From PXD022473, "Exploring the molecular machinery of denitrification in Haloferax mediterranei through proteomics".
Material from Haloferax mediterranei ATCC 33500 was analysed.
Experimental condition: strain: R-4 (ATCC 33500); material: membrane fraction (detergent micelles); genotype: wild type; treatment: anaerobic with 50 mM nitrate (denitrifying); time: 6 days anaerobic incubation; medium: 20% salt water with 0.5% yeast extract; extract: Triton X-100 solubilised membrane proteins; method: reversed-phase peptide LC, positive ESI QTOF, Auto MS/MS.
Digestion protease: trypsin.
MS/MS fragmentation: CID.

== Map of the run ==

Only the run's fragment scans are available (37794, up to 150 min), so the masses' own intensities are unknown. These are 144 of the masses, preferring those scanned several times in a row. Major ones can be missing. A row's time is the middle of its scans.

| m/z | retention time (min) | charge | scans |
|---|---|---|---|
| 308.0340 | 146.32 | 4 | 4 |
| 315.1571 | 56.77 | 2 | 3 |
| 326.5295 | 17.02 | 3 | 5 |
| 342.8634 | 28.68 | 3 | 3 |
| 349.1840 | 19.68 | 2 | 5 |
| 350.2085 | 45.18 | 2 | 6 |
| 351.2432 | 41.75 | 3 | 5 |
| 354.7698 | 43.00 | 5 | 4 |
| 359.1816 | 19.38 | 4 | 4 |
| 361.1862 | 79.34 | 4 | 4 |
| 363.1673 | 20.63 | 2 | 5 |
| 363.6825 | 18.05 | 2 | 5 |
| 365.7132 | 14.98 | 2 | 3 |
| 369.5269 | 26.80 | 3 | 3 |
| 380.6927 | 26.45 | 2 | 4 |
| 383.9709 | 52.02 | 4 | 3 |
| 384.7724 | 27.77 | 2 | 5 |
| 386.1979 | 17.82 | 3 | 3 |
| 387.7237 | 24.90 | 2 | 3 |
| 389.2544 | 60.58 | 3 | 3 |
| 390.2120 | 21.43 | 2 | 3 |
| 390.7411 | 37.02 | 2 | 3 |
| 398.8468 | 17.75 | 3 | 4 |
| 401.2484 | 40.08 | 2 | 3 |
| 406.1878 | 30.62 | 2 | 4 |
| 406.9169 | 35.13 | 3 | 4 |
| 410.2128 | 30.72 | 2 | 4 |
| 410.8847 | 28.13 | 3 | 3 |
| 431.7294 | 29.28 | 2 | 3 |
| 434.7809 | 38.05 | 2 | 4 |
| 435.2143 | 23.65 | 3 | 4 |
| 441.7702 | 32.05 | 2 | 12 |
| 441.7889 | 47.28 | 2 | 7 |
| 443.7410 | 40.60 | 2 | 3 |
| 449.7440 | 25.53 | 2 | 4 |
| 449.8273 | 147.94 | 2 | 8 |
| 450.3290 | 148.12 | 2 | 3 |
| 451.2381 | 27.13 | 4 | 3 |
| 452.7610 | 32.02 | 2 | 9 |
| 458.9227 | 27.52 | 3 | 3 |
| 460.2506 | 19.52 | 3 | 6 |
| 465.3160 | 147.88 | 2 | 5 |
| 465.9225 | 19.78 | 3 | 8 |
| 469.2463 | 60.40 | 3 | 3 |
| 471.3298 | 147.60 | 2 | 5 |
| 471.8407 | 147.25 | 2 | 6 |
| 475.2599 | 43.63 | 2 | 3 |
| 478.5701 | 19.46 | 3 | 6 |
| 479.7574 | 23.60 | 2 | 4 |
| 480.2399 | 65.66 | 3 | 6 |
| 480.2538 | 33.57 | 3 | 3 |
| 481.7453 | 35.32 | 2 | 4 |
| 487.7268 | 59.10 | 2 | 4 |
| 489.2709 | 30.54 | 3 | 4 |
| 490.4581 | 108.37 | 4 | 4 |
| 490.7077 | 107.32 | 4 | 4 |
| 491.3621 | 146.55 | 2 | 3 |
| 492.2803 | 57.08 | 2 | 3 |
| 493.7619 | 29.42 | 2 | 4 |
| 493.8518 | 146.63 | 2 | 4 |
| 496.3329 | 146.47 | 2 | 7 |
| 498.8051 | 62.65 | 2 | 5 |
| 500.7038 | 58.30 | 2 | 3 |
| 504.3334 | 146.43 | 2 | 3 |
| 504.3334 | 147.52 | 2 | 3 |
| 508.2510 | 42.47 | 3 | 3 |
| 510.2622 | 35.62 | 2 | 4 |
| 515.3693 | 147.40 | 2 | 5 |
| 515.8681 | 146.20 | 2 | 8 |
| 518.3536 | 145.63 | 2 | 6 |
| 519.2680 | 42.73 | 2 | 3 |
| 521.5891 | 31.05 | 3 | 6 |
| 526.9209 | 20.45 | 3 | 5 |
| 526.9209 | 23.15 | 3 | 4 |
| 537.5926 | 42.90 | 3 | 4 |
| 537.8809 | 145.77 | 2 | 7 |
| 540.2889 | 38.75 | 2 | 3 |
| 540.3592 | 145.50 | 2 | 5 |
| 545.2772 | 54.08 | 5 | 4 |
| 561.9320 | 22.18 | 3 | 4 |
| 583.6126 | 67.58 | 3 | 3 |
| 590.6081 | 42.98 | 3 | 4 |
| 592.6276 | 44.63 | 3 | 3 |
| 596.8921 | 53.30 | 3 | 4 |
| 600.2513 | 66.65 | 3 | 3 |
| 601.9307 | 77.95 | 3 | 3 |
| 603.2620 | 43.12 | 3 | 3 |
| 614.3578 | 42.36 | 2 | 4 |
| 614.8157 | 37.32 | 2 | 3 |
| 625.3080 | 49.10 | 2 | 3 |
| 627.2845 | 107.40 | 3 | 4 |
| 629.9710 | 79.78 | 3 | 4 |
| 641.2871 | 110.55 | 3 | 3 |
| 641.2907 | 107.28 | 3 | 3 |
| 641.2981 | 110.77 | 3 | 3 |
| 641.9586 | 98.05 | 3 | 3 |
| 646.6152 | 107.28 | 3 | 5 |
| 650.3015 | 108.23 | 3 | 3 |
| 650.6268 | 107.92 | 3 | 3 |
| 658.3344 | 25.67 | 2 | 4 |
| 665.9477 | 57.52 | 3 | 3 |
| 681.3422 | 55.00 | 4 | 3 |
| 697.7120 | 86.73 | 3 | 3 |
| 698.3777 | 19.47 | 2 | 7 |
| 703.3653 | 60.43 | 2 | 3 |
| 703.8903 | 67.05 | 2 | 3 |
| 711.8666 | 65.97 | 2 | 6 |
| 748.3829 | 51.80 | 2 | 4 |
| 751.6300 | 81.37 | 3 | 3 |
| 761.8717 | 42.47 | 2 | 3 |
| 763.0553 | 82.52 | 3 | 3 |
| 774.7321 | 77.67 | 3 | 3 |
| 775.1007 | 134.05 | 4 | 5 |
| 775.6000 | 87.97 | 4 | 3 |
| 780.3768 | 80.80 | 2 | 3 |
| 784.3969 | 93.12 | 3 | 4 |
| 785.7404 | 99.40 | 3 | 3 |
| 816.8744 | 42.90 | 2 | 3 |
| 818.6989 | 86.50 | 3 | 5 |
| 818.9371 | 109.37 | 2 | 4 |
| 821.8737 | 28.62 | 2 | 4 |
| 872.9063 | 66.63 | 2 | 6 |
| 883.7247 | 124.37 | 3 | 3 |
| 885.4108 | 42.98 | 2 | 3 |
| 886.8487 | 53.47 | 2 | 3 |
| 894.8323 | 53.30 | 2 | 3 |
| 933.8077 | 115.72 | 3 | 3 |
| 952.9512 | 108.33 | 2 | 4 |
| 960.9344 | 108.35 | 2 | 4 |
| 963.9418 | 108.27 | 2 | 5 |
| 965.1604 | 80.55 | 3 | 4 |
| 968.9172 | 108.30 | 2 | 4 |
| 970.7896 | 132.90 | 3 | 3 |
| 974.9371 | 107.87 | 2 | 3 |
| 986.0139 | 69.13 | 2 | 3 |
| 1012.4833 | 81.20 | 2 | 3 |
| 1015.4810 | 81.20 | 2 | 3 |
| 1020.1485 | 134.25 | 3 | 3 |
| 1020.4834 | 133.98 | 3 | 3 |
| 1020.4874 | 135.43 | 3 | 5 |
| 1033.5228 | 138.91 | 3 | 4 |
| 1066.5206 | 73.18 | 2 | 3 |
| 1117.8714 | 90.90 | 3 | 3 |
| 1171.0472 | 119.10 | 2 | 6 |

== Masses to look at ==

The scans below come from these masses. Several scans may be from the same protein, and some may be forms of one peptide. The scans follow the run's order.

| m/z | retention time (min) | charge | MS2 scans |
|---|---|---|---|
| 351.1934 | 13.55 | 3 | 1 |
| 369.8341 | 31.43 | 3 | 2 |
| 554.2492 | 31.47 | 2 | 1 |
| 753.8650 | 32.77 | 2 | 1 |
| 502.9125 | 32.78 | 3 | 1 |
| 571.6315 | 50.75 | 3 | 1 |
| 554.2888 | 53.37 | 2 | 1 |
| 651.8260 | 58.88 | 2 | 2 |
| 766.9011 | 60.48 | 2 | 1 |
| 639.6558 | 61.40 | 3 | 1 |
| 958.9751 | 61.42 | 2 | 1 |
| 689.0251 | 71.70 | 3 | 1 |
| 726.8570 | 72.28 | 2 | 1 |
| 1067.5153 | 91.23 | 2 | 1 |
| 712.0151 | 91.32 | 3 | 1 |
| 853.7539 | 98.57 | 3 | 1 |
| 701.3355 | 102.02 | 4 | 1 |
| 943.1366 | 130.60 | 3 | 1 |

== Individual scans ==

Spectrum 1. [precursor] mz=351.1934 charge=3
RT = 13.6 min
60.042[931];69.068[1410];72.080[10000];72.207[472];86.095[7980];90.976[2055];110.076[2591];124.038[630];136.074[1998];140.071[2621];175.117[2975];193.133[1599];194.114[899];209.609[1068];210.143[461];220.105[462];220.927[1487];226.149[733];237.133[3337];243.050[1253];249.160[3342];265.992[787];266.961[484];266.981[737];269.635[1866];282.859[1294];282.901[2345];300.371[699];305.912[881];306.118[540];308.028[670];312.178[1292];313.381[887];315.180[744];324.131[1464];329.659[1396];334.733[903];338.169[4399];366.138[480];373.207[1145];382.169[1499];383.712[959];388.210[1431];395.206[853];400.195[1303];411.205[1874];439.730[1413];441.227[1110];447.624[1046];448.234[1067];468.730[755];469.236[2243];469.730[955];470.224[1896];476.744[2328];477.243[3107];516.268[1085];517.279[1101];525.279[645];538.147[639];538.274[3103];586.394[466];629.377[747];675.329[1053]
Fragment assignments:
| m/z | ion |
|---|---|
| 175.117 | y1 +R |
| 312.178 | y2 +H |
| 441.227 | y3 +E |
| 538.274 | y4 +P |
| 269.635 | y4^2+ |
| 675.329 | y5 +H |
| 338.169 | y5^2+ |
| 469.236 | y7^2+ +YV |
| 329.659 | y5-17^2+ |
| 249.160 | a2 |
| 237.133 | internal VH |
| 400.195 | internal YVH |
| 72.080 | imm V |
| 86.095 | imm L/I |
| 136.074 | imm Y |
Peptide candidates:
1) IYVHPEHR via the M+1 peak [0.90]

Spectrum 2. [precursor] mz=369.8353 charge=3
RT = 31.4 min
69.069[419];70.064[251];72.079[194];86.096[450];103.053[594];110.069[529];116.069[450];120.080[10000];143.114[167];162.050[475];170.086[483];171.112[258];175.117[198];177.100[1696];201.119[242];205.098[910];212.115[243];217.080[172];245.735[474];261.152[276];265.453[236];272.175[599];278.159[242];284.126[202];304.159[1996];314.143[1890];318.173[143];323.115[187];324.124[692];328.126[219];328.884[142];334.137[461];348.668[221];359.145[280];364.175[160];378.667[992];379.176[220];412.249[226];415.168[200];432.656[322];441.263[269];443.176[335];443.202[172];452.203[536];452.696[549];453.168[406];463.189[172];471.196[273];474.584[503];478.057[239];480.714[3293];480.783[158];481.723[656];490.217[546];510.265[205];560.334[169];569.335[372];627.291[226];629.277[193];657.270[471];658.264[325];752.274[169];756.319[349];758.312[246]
Fragment assignments:
| m/z | ion |
|---|---|
| 175.117 | y1 +R |
| 304.159 | y2 +E |
| 490.217 | y4 +AD |
| 627.291 | y5 +H |
| 314.143 | y5^2+ |
| 756.319 | y6 +E |
| 378.667 | y6^2+ |
| 452.203 | y7^2+ +F |
| 480.714 | y8^2+ +G |
| 205.098 | b2 +FG |
| 443.202 | y7-18^2+ |
| 463.189 | b4-18 |
| 177.100 | a2 |
| 334.137 | internal GFE |
| 453.168 | internal EHAD |
| 471.196 | internal GFEH |
| 110.069 | imm H |
| 120.080 | imm F |
Peptide candidates:
1) FGFEHADER [0.99]

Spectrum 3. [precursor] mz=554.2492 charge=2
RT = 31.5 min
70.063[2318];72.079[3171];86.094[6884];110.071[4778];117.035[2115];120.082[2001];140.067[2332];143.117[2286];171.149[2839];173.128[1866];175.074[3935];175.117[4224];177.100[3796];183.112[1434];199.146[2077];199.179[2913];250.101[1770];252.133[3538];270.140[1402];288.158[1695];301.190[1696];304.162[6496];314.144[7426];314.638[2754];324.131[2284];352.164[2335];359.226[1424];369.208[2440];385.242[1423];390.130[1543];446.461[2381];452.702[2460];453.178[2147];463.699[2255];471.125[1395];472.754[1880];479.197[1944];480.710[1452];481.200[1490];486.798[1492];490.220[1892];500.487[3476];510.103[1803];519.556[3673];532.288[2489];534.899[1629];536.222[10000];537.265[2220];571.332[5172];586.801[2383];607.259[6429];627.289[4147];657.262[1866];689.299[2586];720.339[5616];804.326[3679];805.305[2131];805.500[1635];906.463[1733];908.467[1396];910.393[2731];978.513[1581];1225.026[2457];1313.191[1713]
The same neutral mass as scan 2, in a different charge state and at about the same time. Recurring here: scan 2's y1, y2, y4, y5, y5^2+ and y8^2+.
Fragment assignments:
| m/z | ion |
|---|---|
| 175.117 | y1 +R |
| 304.162 | y2 +E |
| 490.220 | y4 +AD |
| 627.289 | y5 +H |
| 314.144 | y5^2+ |
| 480.710 | y8^2+ +GFE |
| 352.164 | b3 +FGF |
| 481.200 | b4 +E |
| 689.299 | b6 +HA |
| 804.326 | b7 +D |
| 177.100 | a2 |
| 324.131 | internal HAD |
| 110.071 | imm H |
| 120.082 | imm F |
Peptide candidates:
1) FGFEHADER [0.99]

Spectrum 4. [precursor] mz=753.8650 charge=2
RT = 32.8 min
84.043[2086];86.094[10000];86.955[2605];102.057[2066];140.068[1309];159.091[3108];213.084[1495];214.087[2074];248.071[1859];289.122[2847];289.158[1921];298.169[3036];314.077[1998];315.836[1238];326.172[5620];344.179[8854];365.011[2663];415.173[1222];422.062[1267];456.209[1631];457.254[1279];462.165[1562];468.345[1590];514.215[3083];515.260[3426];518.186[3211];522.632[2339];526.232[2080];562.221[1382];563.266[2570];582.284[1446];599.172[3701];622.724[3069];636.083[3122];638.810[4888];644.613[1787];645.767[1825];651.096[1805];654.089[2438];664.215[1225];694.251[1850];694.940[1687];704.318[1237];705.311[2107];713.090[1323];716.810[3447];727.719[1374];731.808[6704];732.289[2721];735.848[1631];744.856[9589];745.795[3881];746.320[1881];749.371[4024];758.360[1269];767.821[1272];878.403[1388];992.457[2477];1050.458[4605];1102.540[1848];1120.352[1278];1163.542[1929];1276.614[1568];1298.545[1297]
Fragment assignments:
| m/z | ion |
|---|---|
| 289.158 | y2 +NR |
| 515.260 | y4 +PE |
| 749.371 | y6 +PH |
| 878.403 | y7 +E |
| 1050.458 | y9 +GD |
| 1163.542 | y10 +I |
| 582.284 | y10^2+ |
| 1276.614 | y11 +I |
| 638.810 | y11^2+ |
| 344.179 | b3 +ETI |
| 758.360 | b7 |
| 992.457 | b9 +PH |
| 213.084 | b2-18 |
| 326.172 | b3-18 |
| 102.057 | a1 |
| 744.856 | p-18^2+ |
| 84.043 | imm E-18 |
| 86.094 | imm L/I |
Peptide candidates:
1) ETIIGDEPHPENR [0.99]

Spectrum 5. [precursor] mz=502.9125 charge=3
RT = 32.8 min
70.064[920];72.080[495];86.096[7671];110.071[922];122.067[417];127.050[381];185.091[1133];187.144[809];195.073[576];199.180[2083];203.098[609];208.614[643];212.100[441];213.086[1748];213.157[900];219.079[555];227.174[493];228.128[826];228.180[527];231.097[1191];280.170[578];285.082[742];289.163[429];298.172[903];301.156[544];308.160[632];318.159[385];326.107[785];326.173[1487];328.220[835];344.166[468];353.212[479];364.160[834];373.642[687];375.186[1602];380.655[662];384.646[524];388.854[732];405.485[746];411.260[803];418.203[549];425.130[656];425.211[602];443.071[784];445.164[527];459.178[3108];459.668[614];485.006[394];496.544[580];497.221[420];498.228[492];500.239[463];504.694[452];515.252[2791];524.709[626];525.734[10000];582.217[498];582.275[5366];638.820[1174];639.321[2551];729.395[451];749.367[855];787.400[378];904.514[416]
The same neutral mass as scan 4, at another charge and at about the same time. Shared peaks include that scan's y2, y4, y6, y10^2+ and y11^2+.
Fragment assignments:
| m/z | ion |
|---|---|
| 289.163 | y2 +NR |
| 418.203 | y3 +E |
| 515.252 | y4 +P |
| 749.367 | y6 +PH |
| 375.186 | y6^2+ |
| 497.221 | y8^2+ +DE |
| 525.734 | y9^2+ +G |
| 582.275 | y10^2+ +I |
| 638.820 | y11^2+ +I |
| 231.097 | b2 +ET |
| 498.228 | y4-17 |
| 213.086 | b2-18 |
| 326.173 | b3-18 |
| 199.180 | internal II-28 |
| 227.174 | internal II |
| 328.220 | internal TII |
| 364.160 | internal EPH |
| 70.064 | imm P |
| 86.096 | imm L/I |
| 110.071 | imm H |
Peptide candidates:
1) ETIIGDEPHPENR [0.99]

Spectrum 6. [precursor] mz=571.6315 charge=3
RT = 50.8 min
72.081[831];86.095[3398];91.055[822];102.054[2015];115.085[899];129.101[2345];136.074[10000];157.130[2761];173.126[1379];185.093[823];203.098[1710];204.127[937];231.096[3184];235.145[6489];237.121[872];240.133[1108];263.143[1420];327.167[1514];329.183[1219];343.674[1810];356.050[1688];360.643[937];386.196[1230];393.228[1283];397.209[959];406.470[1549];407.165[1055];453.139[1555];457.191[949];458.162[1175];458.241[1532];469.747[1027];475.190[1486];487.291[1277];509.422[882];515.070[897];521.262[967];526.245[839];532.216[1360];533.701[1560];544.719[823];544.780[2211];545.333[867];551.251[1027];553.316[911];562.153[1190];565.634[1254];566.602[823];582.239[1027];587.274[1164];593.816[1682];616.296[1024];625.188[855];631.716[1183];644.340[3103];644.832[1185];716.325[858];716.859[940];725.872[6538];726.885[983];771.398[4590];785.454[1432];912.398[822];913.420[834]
Fragment assignments:
| m/z | ion |
|---|---|
| 771.398 | y7 |
| 593.816 | y11^2+ |
| 644.340 | y12^2+ +T |
| 725.872 | y13^2+ +Y |
| 235.145 | a2 |
| 397.209 | internal PEAV |
| 72.081 | imm V |
| 102.054 | imm E |
| 136.074 | imm Y |
Peptide candidates:
1) YVYTVGMKPEAVAER [0.90]

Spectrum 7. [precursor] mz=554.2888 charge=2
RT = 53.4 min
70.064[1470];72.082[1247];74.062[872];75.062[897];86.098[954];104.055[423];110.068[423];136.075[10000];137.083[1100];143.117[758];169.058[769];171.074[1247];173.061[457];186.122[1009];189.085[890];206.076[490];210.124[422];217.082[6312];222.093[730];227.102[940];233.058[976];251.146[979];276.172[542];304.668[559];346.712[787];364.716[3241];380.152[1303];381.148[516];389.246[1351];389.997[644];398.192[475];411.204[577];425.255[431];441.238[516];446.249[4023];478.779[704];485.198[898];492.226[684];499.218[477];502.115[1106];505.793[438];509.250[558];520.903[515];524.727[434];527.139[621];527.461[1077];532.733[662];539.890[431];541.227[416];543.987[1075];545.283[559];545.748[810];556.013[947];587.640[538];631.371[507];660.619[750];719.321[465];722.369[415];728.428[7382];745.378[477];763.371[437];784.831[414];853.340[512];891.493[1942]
Fragment assignments:
| m/z | ion |
|---|---|
| 276.172 | y2 +TR |
| 389.246 | y3 +L |
| 631.371 | y5 +EI |
| 728.428 | y6 +P |
| 364.716 | y6^2+ |
| 891.493 | y7 +Y |
| 446.249 | y7^2+ |
| 217.082 | b2 +TD |
| 380.152 | b3 +Y |
| 719.321 | b6 +PEI |
| 189.085 | a2 |
| 545.283 | p-18^2+ |
| 227.102 | internal PE |
| 70.064 | imm P |
| 86.098 | imm L/I |
| 136.075 | imm Y |
Peptide candidates:
1) TDYPEILTR [0.98]

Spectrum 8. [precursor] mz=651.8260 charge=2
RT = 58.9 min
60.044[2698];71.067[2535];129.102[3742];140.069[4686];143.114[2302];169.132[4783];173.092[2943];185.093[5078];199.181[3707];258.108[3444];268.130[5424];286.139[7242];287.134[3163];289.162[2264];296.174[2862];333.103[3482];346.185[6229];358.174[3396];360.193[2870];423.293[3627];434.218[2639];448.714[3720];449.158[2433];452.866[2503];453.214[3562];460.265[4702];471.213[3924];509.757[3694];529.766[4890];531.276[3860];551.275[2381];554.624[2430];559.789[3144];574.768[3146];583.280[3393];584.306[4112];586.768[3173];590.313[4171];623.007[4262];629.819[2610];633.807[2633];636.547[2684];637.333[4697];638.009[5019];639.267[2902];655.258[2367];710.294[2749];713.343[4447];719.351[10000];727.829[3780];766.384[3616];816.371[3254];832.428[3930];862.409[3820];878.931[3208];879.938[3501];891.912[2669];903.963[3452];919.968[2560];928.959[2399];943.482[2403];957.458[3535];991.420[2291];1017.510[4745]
Fragment assignments:
| m/z | ion |
|---|---|
| 289.162 | y2 +NR |
| 346.185 | y3 +G |
| 590.313 | y5 +ML |
| 719.351 | y6 +E |
| 832.428 | y7 +I |
| 1017.510 | y9 +GQ |
| 559.789 | y10^2+ +T |
| 185.093 | b2 +[Acetyl]-AA |
| 286.139 | b3 +T |
| 471.213 | b5 +GQ |
| 584.306 | b6 +I |
| 713.343 | b7 +E |
| 957.458 | b9 +ML |
| 943.482 | y8-17 |
| 551.275 | y10-17^2+ |
| 268.130 | b3-18 |
| 453.214 | b5-18 |
| 287.134 | internal TGQ |
| 358.174 | internal ATGQ |
Peptide candidates:
1) [Acetyl]-AATGQIEMLGNR [0.99]

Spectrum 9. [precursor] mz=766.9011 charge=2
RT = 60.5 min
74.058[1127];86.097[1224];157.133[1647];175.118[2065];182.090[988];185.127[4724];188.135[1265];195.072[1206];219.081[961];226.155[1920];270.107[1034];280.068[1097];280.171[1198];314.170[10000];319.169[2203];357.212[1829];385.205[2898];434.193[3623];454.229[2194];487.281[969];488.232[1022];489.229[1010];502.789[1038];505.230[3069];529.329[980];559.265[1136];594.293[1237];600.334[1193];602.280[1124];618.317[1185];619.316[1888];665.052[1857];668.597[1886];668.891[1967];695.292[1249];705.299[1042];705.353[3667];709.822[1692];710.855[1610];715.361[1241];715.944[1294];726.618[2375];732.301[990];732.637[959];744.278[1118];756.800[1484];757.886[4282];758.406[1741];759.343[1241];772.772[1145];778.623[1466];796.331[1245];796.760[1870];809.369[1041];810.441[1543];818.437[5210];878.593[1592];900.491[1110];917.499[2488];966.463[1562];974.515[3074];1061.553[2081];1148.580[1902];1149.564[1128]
Fragment assignments:
| m/z | ion |
|---|---|
| 175.118 | y1 +R |
| 319.169 | y3 +GS |
| 434.193 | y4 +D |
| 505.230 | y5 +A |
| 618.317 | y6 +L |
| 705.353 | y7 +S |
| 818.437 | y8 +L |
| 917.499 | y9 +V |
| 974.515 | y10 +G |
| 1061.553 | y11 +S |
| 1148.580 | y12 +S |
| 185.127 | b2 +LA |
| 314.170 | b3 +E |
| 385.205 | b4 +A |
| 559.265 | b6 +SS |
| 715.361 | b8 +GV |
| 900.491 | y9-17 |
| 454.229 | b5-18 |
| 810.441 | b9-18 |
| 157.133 | a2 |
| 357.212 | a4 |
| 757.886 | p-18^2+ |
| 86.097 | imm L/I |
Peptide candidates:
1) LAEASSGVLSLADGSR [0.99]

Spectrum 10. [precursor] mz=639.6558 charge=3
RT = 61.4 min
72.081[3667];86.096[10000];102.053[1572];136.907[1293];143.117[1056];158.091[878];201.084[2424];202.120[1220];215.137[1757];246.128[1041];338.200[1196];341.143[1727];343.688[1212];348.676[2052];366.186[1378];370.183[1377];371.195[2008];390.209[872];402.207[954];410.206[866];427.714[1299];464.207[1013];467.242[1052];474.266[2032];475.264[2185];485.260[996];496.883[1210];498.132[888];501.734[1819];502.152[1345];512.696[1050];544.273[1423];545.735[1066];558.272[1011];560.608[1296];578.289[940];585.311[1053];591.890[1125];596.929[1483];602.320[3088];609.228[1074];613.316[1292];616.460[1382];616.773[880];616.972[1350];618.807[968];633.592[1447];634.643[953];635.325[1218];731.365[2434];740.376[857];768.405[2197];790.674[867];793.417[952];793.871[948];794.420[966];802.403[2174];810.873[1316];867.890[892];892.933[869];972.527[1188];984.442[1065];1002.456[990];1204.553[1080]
Fragment assignments:
| m/z | ion |
|---|---|
| 474.266 | y4 |
| 602.320 | y5 +Q |
| 731.365 | y6 +E |
| 366.186 | y6^2+ |
| 802.403 | y7 +A |
| 485.260 | b4 |
| 613.316 | b5 +Q |
| 1002.456 | b9 |
| 158.091 | y1-17 |
| 467.242 | b4-18 |
| 984.442 | b9-18 |
| 215.137 | a2 |
| 86.096 | imm L/I |
Peptide candidates:
1) ELLEQTC[Carbamidomethyl]AGLAEQGIER [0.99]

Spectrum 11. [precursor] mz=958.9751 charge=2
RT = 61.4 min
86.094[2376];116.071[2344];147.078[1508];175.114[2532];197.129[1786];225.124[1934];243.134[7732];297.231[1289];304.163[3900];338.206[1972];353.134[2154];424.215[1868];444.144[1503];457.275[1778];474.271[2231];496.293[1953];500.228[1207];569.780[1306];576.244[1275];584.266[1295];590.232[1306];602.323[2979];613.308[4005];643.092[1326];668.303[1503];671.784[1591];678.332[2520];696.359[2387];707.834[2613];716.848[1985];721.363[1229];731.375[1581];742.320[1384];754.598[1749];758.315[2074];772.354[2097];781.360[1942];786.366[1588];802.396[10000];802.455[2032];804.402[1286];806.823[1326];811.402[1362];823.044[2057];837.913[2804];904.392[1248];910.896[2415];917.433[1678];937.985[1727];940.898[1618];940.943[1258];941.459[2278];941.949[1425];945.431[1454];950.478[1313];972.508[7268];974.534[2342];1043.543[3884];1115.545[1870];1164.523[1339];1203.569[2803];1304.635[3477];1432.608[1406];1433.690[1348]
The same neutral mass as scan 10, at another charge and at about the same time. Recurring here: that scan's b5, y4, y5, y6 and y7.
Fragment assignments:
| m/z | ion |
|---|---|
| 304.163 | y2 +ER |
| 474.271 | y4 +GI |
| 602.323 | y5 +Q |
| 731.375 | y6 +E |
| 802.396 | y7 +A |
| 972.508 | y9 +GL |
| 1043.543 | y10 +A |
| 1203.569 | y11 +C[Carbamidomethyl] |
| 1304.635 | y12 +T |
| 716.848 | y13^2+ +Q |
| 781.360 | y14^2+ +E |
| 837.913 | y15^2+ +L |
| 243.134 | b2 +EL |
| 613.308 | b5 +LEQ |
| 945.431 | b8 +TC[Carbamidomethyl]A |
| 1115.545 | b10 +GL |
| 707.834 | y13-18^2+ |
| 772.354 | y14-18^2+ |
| 225.124 | b2-18 |
| 338.206 | b3-18 |
| 696.359 | b6-18 |
| 917.433 | a8 |
| 950.478 | p-17^2+ |
| 86.094 | imm L/I |
Peptide candidates:
1) ELLEQTC[Carbamidomethyl]AGLAEQGIER [0.99]

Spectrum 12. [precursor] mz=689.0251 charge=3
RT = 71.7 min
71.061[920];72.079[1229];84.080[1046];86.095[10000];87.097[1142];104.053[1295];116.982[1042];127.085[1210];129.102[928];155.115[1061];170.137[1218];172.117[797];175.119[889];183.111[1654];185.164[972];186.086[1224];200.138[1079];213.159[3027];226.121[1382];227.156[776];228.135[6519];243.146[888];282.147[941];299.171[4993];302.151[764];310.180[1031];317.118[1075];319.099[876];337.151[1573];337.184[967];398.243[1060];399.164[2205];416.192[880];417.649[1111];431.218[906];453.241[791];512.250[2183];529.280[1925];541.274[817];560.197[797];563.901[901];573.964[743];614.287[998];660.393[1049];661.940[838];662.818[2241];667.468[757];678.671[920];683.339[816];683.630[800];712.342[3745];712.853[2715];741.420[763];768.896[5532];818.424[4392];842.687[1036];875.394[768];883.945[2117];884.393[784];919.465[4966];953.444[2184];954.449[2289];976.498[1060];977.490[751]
Fragment assignments:
| m/z | ion |
|---|---|
| 175.119 | y1 +R |
| 614.287 | y4 +FYE |
| 953.444 | y8 |
| 541.274 | y9^2+ +K |
| 662.818 | y11^2+ +EN |
| 712.342 | y12^2+ +V |
| 768.896 | y13^2+ +L |
| 818.424 | y14^2+ +V |
| 883.945 | y15^2+ +M |
| 919.465 | y16^2+ +A |
| 976.498 | y17^2+ +N |
| 228.135 | b2 +IN |
| 299.171 | b3 +A |
| 529.280 | b5 +MV |
| 741.420 | b7 +LV |
| 282.147 | b3-17 |
| 512.250 | b5-17 |
| 200.138 | a2 |
| 683.339 | p-17^3+ |
| 185.164 | internal VL-28 |
| 186.086 | internal NA |
| 213.159 | internal VL |
| 243.146 | internal NK |
| 302.151 | internal AMV |
| 416.192 | internal NAMV |
| 72.079 | imm V |
| 84.080 | imm K-17 |
| 86.095 | imm L/I |
| 104.053 | imm M |
| 87.097 | imm L/I isotope |
| 954.449 | y8 isotope |
Peptide candidates:
1) INAMVLVENKPGNAFYER [0.99]

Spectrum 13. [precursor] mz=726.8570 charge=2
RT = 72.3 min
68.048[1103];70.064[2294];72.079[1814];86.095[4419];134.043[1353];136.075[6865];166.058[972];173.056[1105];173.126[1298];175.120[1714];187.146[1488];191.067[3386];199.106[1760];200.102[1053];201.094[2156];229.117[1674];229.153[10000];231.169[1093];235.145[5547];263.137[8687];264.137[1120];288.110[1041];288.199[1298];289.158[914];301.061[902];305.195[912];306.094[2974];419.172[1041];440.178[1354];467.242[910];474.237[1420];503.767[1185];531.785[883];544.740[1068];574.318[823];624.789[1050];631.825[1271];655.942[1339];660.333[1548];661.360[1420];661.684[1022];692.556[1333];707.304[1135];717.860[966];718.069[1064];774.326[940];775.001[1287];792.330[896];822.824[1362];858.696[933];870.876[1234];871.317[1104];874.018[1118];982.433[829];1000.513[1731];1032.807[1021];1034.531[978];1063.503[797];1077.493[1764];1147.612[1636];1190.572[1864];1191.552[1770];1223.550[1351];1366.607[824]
Fragment assignments:
| m/z | ion |
|---|---|
| 134.043 | y1 +D |
| 191.067 | y2 +G |
| 306.094 | y3 +D |
| 419.172 | y4 +L |
| 792.330 | y7 +PFE |
| 1077.493 | y9 +ER |
| 1190.572 | y10 +L |
| 263.137 | b2 +YV |
| 661.360 | b5 +LER |
| 1034.531 | b8 +PFE |
| 1147.612 | b9 +L |
| 574.318 | b9^2+ |
| 631.825 | b10^2+ +D |
| 660.333 | b11^2+ +G |
| 173.056 | y2-18 |
| 774.326 | y7-18 |
| 235.145 | a2 |
| 717.860 | p-18^2+ |
| 229.117 | internal LD |
| 70.064 | imm P |
| 72.079 | imm V |
| 86.095 | imm L/I |
| 136.075 | imm Y |
Peptide candidates:
1) YVLERPFELDGD [0.99]

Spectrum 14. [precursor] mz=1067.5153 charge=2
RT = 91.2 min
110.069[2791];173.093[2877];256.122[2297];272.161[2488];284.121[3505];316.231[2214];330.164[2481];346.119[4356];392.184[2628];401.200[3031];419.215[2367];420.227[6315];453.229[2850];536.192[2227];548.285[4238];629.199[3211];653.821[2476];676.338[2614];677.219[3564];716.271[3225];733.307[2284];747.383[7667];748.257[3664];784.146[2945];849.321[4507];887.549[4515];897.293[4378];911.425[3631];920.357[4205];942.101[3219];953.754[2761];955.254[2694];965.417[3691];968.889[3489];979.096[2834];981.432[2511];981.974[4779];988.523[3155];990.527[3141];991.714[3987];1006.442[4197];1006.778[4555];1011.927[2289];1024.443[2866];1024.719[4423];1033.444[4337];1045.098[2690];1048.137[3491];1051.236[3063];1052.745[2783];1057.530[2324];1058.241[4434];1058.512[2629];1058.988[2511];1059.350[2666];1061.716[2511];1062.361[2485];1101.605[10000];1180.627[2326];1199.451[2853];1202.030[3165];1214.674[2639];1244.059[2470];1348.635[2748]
Fragment assignments:
| m/z | ion |
|---|---|
| 420.227 | y3 +SWK |
| 548.285 | y4 +Q |
| 676.338 | y5 +Q |
| 747.383 | y6 +A |
| 988.523 | y8 +QI |
| 1101.605 | y9 +L |
| 1214.674 | y10 +I |
| 173.093 | b2 +TA |
| 849.321 | b8 |
| 920.357 | b9 +A |
| 1033.444 | b10 +I |
| 716.271 | b7-18 |
| 1058.512 | p-18^2+ |
| 1058.988 | p-17^2+ |
Peptide candidates:
1) TATEDDTDAILQIAQQSWK [0.99]

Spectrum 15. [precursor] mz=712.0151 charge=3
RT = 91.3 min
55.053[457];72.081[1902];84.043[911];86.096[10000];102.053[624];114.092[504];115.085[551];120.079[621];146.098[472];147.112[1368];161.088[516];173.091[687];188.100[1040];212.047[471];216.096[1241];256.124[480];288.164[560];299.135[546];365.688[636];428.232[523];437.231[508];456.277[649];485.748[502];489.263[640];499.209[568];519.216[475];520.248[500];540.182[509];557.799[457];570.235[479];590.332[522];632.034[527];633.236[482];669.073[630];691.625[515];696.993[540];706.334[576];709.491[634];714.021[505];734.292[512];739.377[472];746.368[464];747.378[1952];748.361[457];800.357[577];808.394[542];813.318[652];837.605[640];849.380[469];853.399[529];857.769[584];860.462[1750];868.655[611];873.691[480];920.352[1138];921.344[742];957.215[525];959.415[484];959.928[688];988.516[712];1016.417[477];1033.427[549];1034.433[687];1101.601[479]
The same neutral mass as scan 14, at another charge and at about the same time. Recurring here: that scan's b2, b9, b10, y6, y8 and y9.
Fragment assignments:
| m/z | ion |
|---|---|
| 147.112 | y1 +K |
| 747.378 | y6 |
| 860.462 | y7 +I |
| 988.516 | y8 +Q |
| 1101.601 | y9 +L |
| 173.091 | b2 +TA |
| 633.236 | b6 |
| 734.292 | b7 +T |
| 920.352 | b9 +DA |
| 1033.427 | b10 +I |
| 256.124 | b3-18 |
| 706.334 | p-17^3+ |
| 216.096 | internal QS |
| 84.043 | imm E-18 |
| 86.096 | imm L/I |
| 1034.433 | b10 isotope |
Peptide candidates:
1) TATEDDTDAILQIAQQSWK [0.99]

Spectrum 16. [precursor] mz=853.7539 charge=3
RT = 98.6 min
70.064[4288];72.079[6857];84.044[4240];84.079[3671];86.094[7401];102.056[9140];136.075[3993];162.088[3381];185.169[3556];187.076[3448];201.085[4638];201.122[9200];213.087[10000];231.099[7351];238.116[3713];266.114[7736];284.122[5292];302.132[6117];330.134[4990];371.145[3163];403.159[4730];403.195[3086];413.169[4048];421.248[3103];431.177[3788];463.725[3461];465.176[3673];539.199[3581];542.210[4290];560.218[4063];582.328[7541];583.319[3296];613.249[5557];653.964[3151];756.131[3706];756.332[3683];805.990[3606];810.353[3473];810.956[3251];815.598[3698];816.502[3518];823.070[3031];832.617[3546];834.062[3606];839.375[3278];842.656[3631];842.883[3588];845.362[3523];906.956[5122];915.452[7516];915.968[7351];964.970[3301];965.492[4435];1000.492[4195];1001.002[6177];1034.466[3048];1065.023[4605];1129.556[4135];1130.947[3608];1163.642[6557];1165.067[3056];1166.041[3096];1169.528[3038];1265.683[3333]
Fragment assignments:
| m/z | ion |
|---|---|
| 1163.642 | y10 |
| 582.328 | y10^2+ |
| 915.452 | y15^2+ |
| 1000.492 | y17^2+ +AV |
| 1065.023 | y18^2+ +E |
| 1129.556 | y19^2+ +E |
| 1165.067 | y20^2+ +A |
| 231.099 | b2 +ET |
| 302.132 | b3 +A |
| 431.177 | b4 +E |
| 560.218 | b5 +E |
| 906.956 | y15-17^2+ |
| 213.087 | b2-18 |
| 284.122 | b3-18 |
| 413.169 | b4-18 |
| 542.210 | b5-18 |
| 613.249 | b6-18 |
| 102.056 | a1 |
| 201.085 | internal AE |
| 201.122 | internal VT |
| 403.159 | internal TDW |
| 465.176 | internal DWY |
| 70.064 | imm P |
| 72.079 | imm V |
| 84.044 | imm E-18 |
| 84.079 | imm K-17 |
| 86.094 | imm L/I |
| 136.075 | imm Y |
| 1001.002 | y17^2+ isotope |
Peptide candidates:
1) ETAEEAVTDWYTPEQIVAELHK [0.90]

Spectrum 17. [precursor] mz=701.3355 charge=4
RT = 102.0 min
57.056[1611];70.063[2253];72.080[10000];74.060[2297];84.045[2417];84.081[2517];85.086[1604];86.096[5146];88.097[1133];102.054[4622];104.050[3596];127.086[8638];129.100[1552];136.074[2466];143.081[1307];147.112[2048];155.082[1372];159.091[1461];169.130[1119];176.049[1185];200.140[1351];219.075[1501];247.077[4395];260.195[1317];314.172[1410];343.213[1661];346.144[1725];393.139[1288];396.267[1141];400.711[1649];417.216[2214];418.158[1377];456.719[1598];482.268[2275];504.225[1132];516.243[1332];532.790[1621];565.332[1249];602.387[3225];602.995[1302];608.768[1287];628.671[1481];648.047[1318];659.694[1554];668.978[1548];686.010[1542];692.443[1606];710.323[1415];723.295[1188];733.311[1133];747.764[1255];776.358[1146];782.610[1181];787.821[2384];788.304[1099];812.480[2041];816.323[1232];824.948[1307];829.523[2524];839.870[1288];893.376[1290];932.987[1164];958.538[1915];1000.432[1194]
Fragment assignments: none
Peptide candidates: no reliable match

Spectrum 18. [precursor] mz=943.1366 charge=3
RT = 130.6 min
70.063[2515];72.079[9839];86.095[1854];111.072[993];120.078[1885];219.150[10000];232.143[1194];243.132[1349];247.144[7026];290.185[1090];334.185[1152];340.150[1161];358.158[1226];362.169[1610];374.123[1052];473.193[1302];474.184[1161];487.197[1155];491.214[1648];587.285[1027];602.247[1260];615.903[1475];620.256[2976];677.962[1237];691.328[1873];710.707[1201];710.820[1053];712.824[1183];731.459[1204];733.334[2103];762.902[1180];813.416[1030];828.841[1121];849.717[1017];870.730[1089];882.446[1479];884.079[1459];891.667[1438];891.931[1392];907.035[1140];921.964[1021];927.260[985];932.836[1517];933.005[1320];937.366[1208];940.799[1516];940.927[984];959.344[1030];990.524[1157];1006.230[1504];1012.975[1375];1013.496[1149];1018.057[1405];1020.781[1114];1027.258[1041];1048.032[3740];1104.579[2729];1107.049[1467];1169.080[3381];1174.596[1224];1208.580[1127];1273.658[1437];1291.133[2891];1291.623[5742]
Fragment assignments:
| m/z | ion |
|---|---|
| 232.143 | y2 +GR |
| 1174.596 | y10 |
| 1273.658 | y11 +V |
| 933.005 | y16^2+ |
| 990.524 | y17^2+ +D |
| 1048.032 | y18^2+ +D |
| 1104.579 | y19^2+ +I |
| 1169.080 | y20^2+ +E |
| 1291.133 | y22^2+ +DE |
| 247.144 | b2 +VF |
| 362.169 | b3 +D |
| 491.214 | b4 +E |
| 620.256 | b5 +E |
| 733.334 | b6 +I |
| 891.931 | b15^2+ |
| 1012.975 | b17^2+ +LE |
| 602.247 | b5-18 |
| 219.150 | a2 |
| 243.132 | internal EI |
| 340.150 | internal EID-18 |
| 358.158 | internal EID |
| 72.079 | imm V |
| 86.095 | imm L/I |
Peptide candidates:
1) VFDEEIDDLEVHIVELELDELTGR [0.99]

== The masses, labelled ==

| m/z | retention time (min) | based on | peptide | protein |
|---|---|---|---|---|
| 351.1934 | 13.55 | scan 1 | IYVHPEHR via the M+1 peak | N-acetyltransferase (A0A4P8PEE4) |
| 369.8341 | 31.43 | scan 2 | FGFEHADER | N-acetyltransferase (A0A4P8PEE4) |
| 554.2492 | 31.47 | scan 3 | FGFEHADER | N-acetyltransferase (A0A4P8PEE4) |
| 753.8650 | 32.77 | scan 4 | ETIIGDEPHPENR | N-acetyltransferase (A0A4P8PEE4) |
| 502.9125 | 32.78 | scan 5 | ETIIGDEPHPENR | N-acetyltransferase (A0A4P8PEE4) |
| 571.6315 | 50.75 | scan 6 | YVYTVGMKPEAVAER | Flavin-nucleotide-binding protein (I3R345) |
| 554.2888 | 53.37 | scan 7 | TDYPEILTR | N-acetyltransferase (A0A4P8PEE4) |
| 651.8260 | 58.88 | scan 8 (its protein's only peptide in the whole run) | [Acetyl]-AATGQIEMLGNR | DoxX family membrane protein (I3RB54) (rests on one peptide) |
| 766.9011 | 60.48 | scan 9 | LAEASSGVLSLADGSR | Flavin-nucleotide-binding protein (I3R345) |
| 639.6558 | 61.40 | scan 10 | ELLEQTC[Carbamidomethyl]AGLAEQGIER | N-acetyltransferase (A0A4P8PEE4) |
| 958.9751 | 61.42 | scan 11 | ELLEQTC[Carbamidomethyl]AGLAEQGIER | N-acetyltransferase (A0A4P8PEE4) |
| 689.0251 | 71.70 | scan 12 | INAMVLVENKPGNAFYER | N-acetyltransferase (A0A4P8PEE4) |
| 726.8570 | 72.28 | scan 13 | YVLERPFELDGD | N-acetyltransferase (A0A4P8PEE4) |
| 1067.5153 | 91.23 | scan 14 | TATEDDTDAILQIAQQSWK | N-acetyltransferase (A0A4P8PEE4) |
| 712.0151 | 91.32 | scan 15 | TATEDDTDAILQIAQQSWK | N-acetyltransferase (A0A4P8PEE4) |
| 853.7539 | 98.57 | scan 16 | ETAEEAVTDWYTPEQIVAELHK | N-acetyltransferase (A0A4P8PEE4) |
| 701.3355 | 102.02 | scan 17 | unassigned | - |
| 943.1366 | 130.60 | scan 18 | VFDEEIDDLEVHIVELELDELTGR | Flavin-nucleotide-binding protein (I3R345) |

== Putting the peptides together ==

- Scans 1, 2, 3, 4, 5, 7, 10, 11, 12, 13, 14, 15 and 16: 9 peptides of N-acetyltransferase (E6P09_15510, A0A4P8PEE4). These scans cover residues 32-81, 115-122 and 129-197 of its 197 residues.
- Scans 6, 9 and 18: 3 peptides of Flavin-nucleotide-binding protein (HFX_0936, I3R345). These scans cover residues 6-36 and 120-143 of its 147 residues.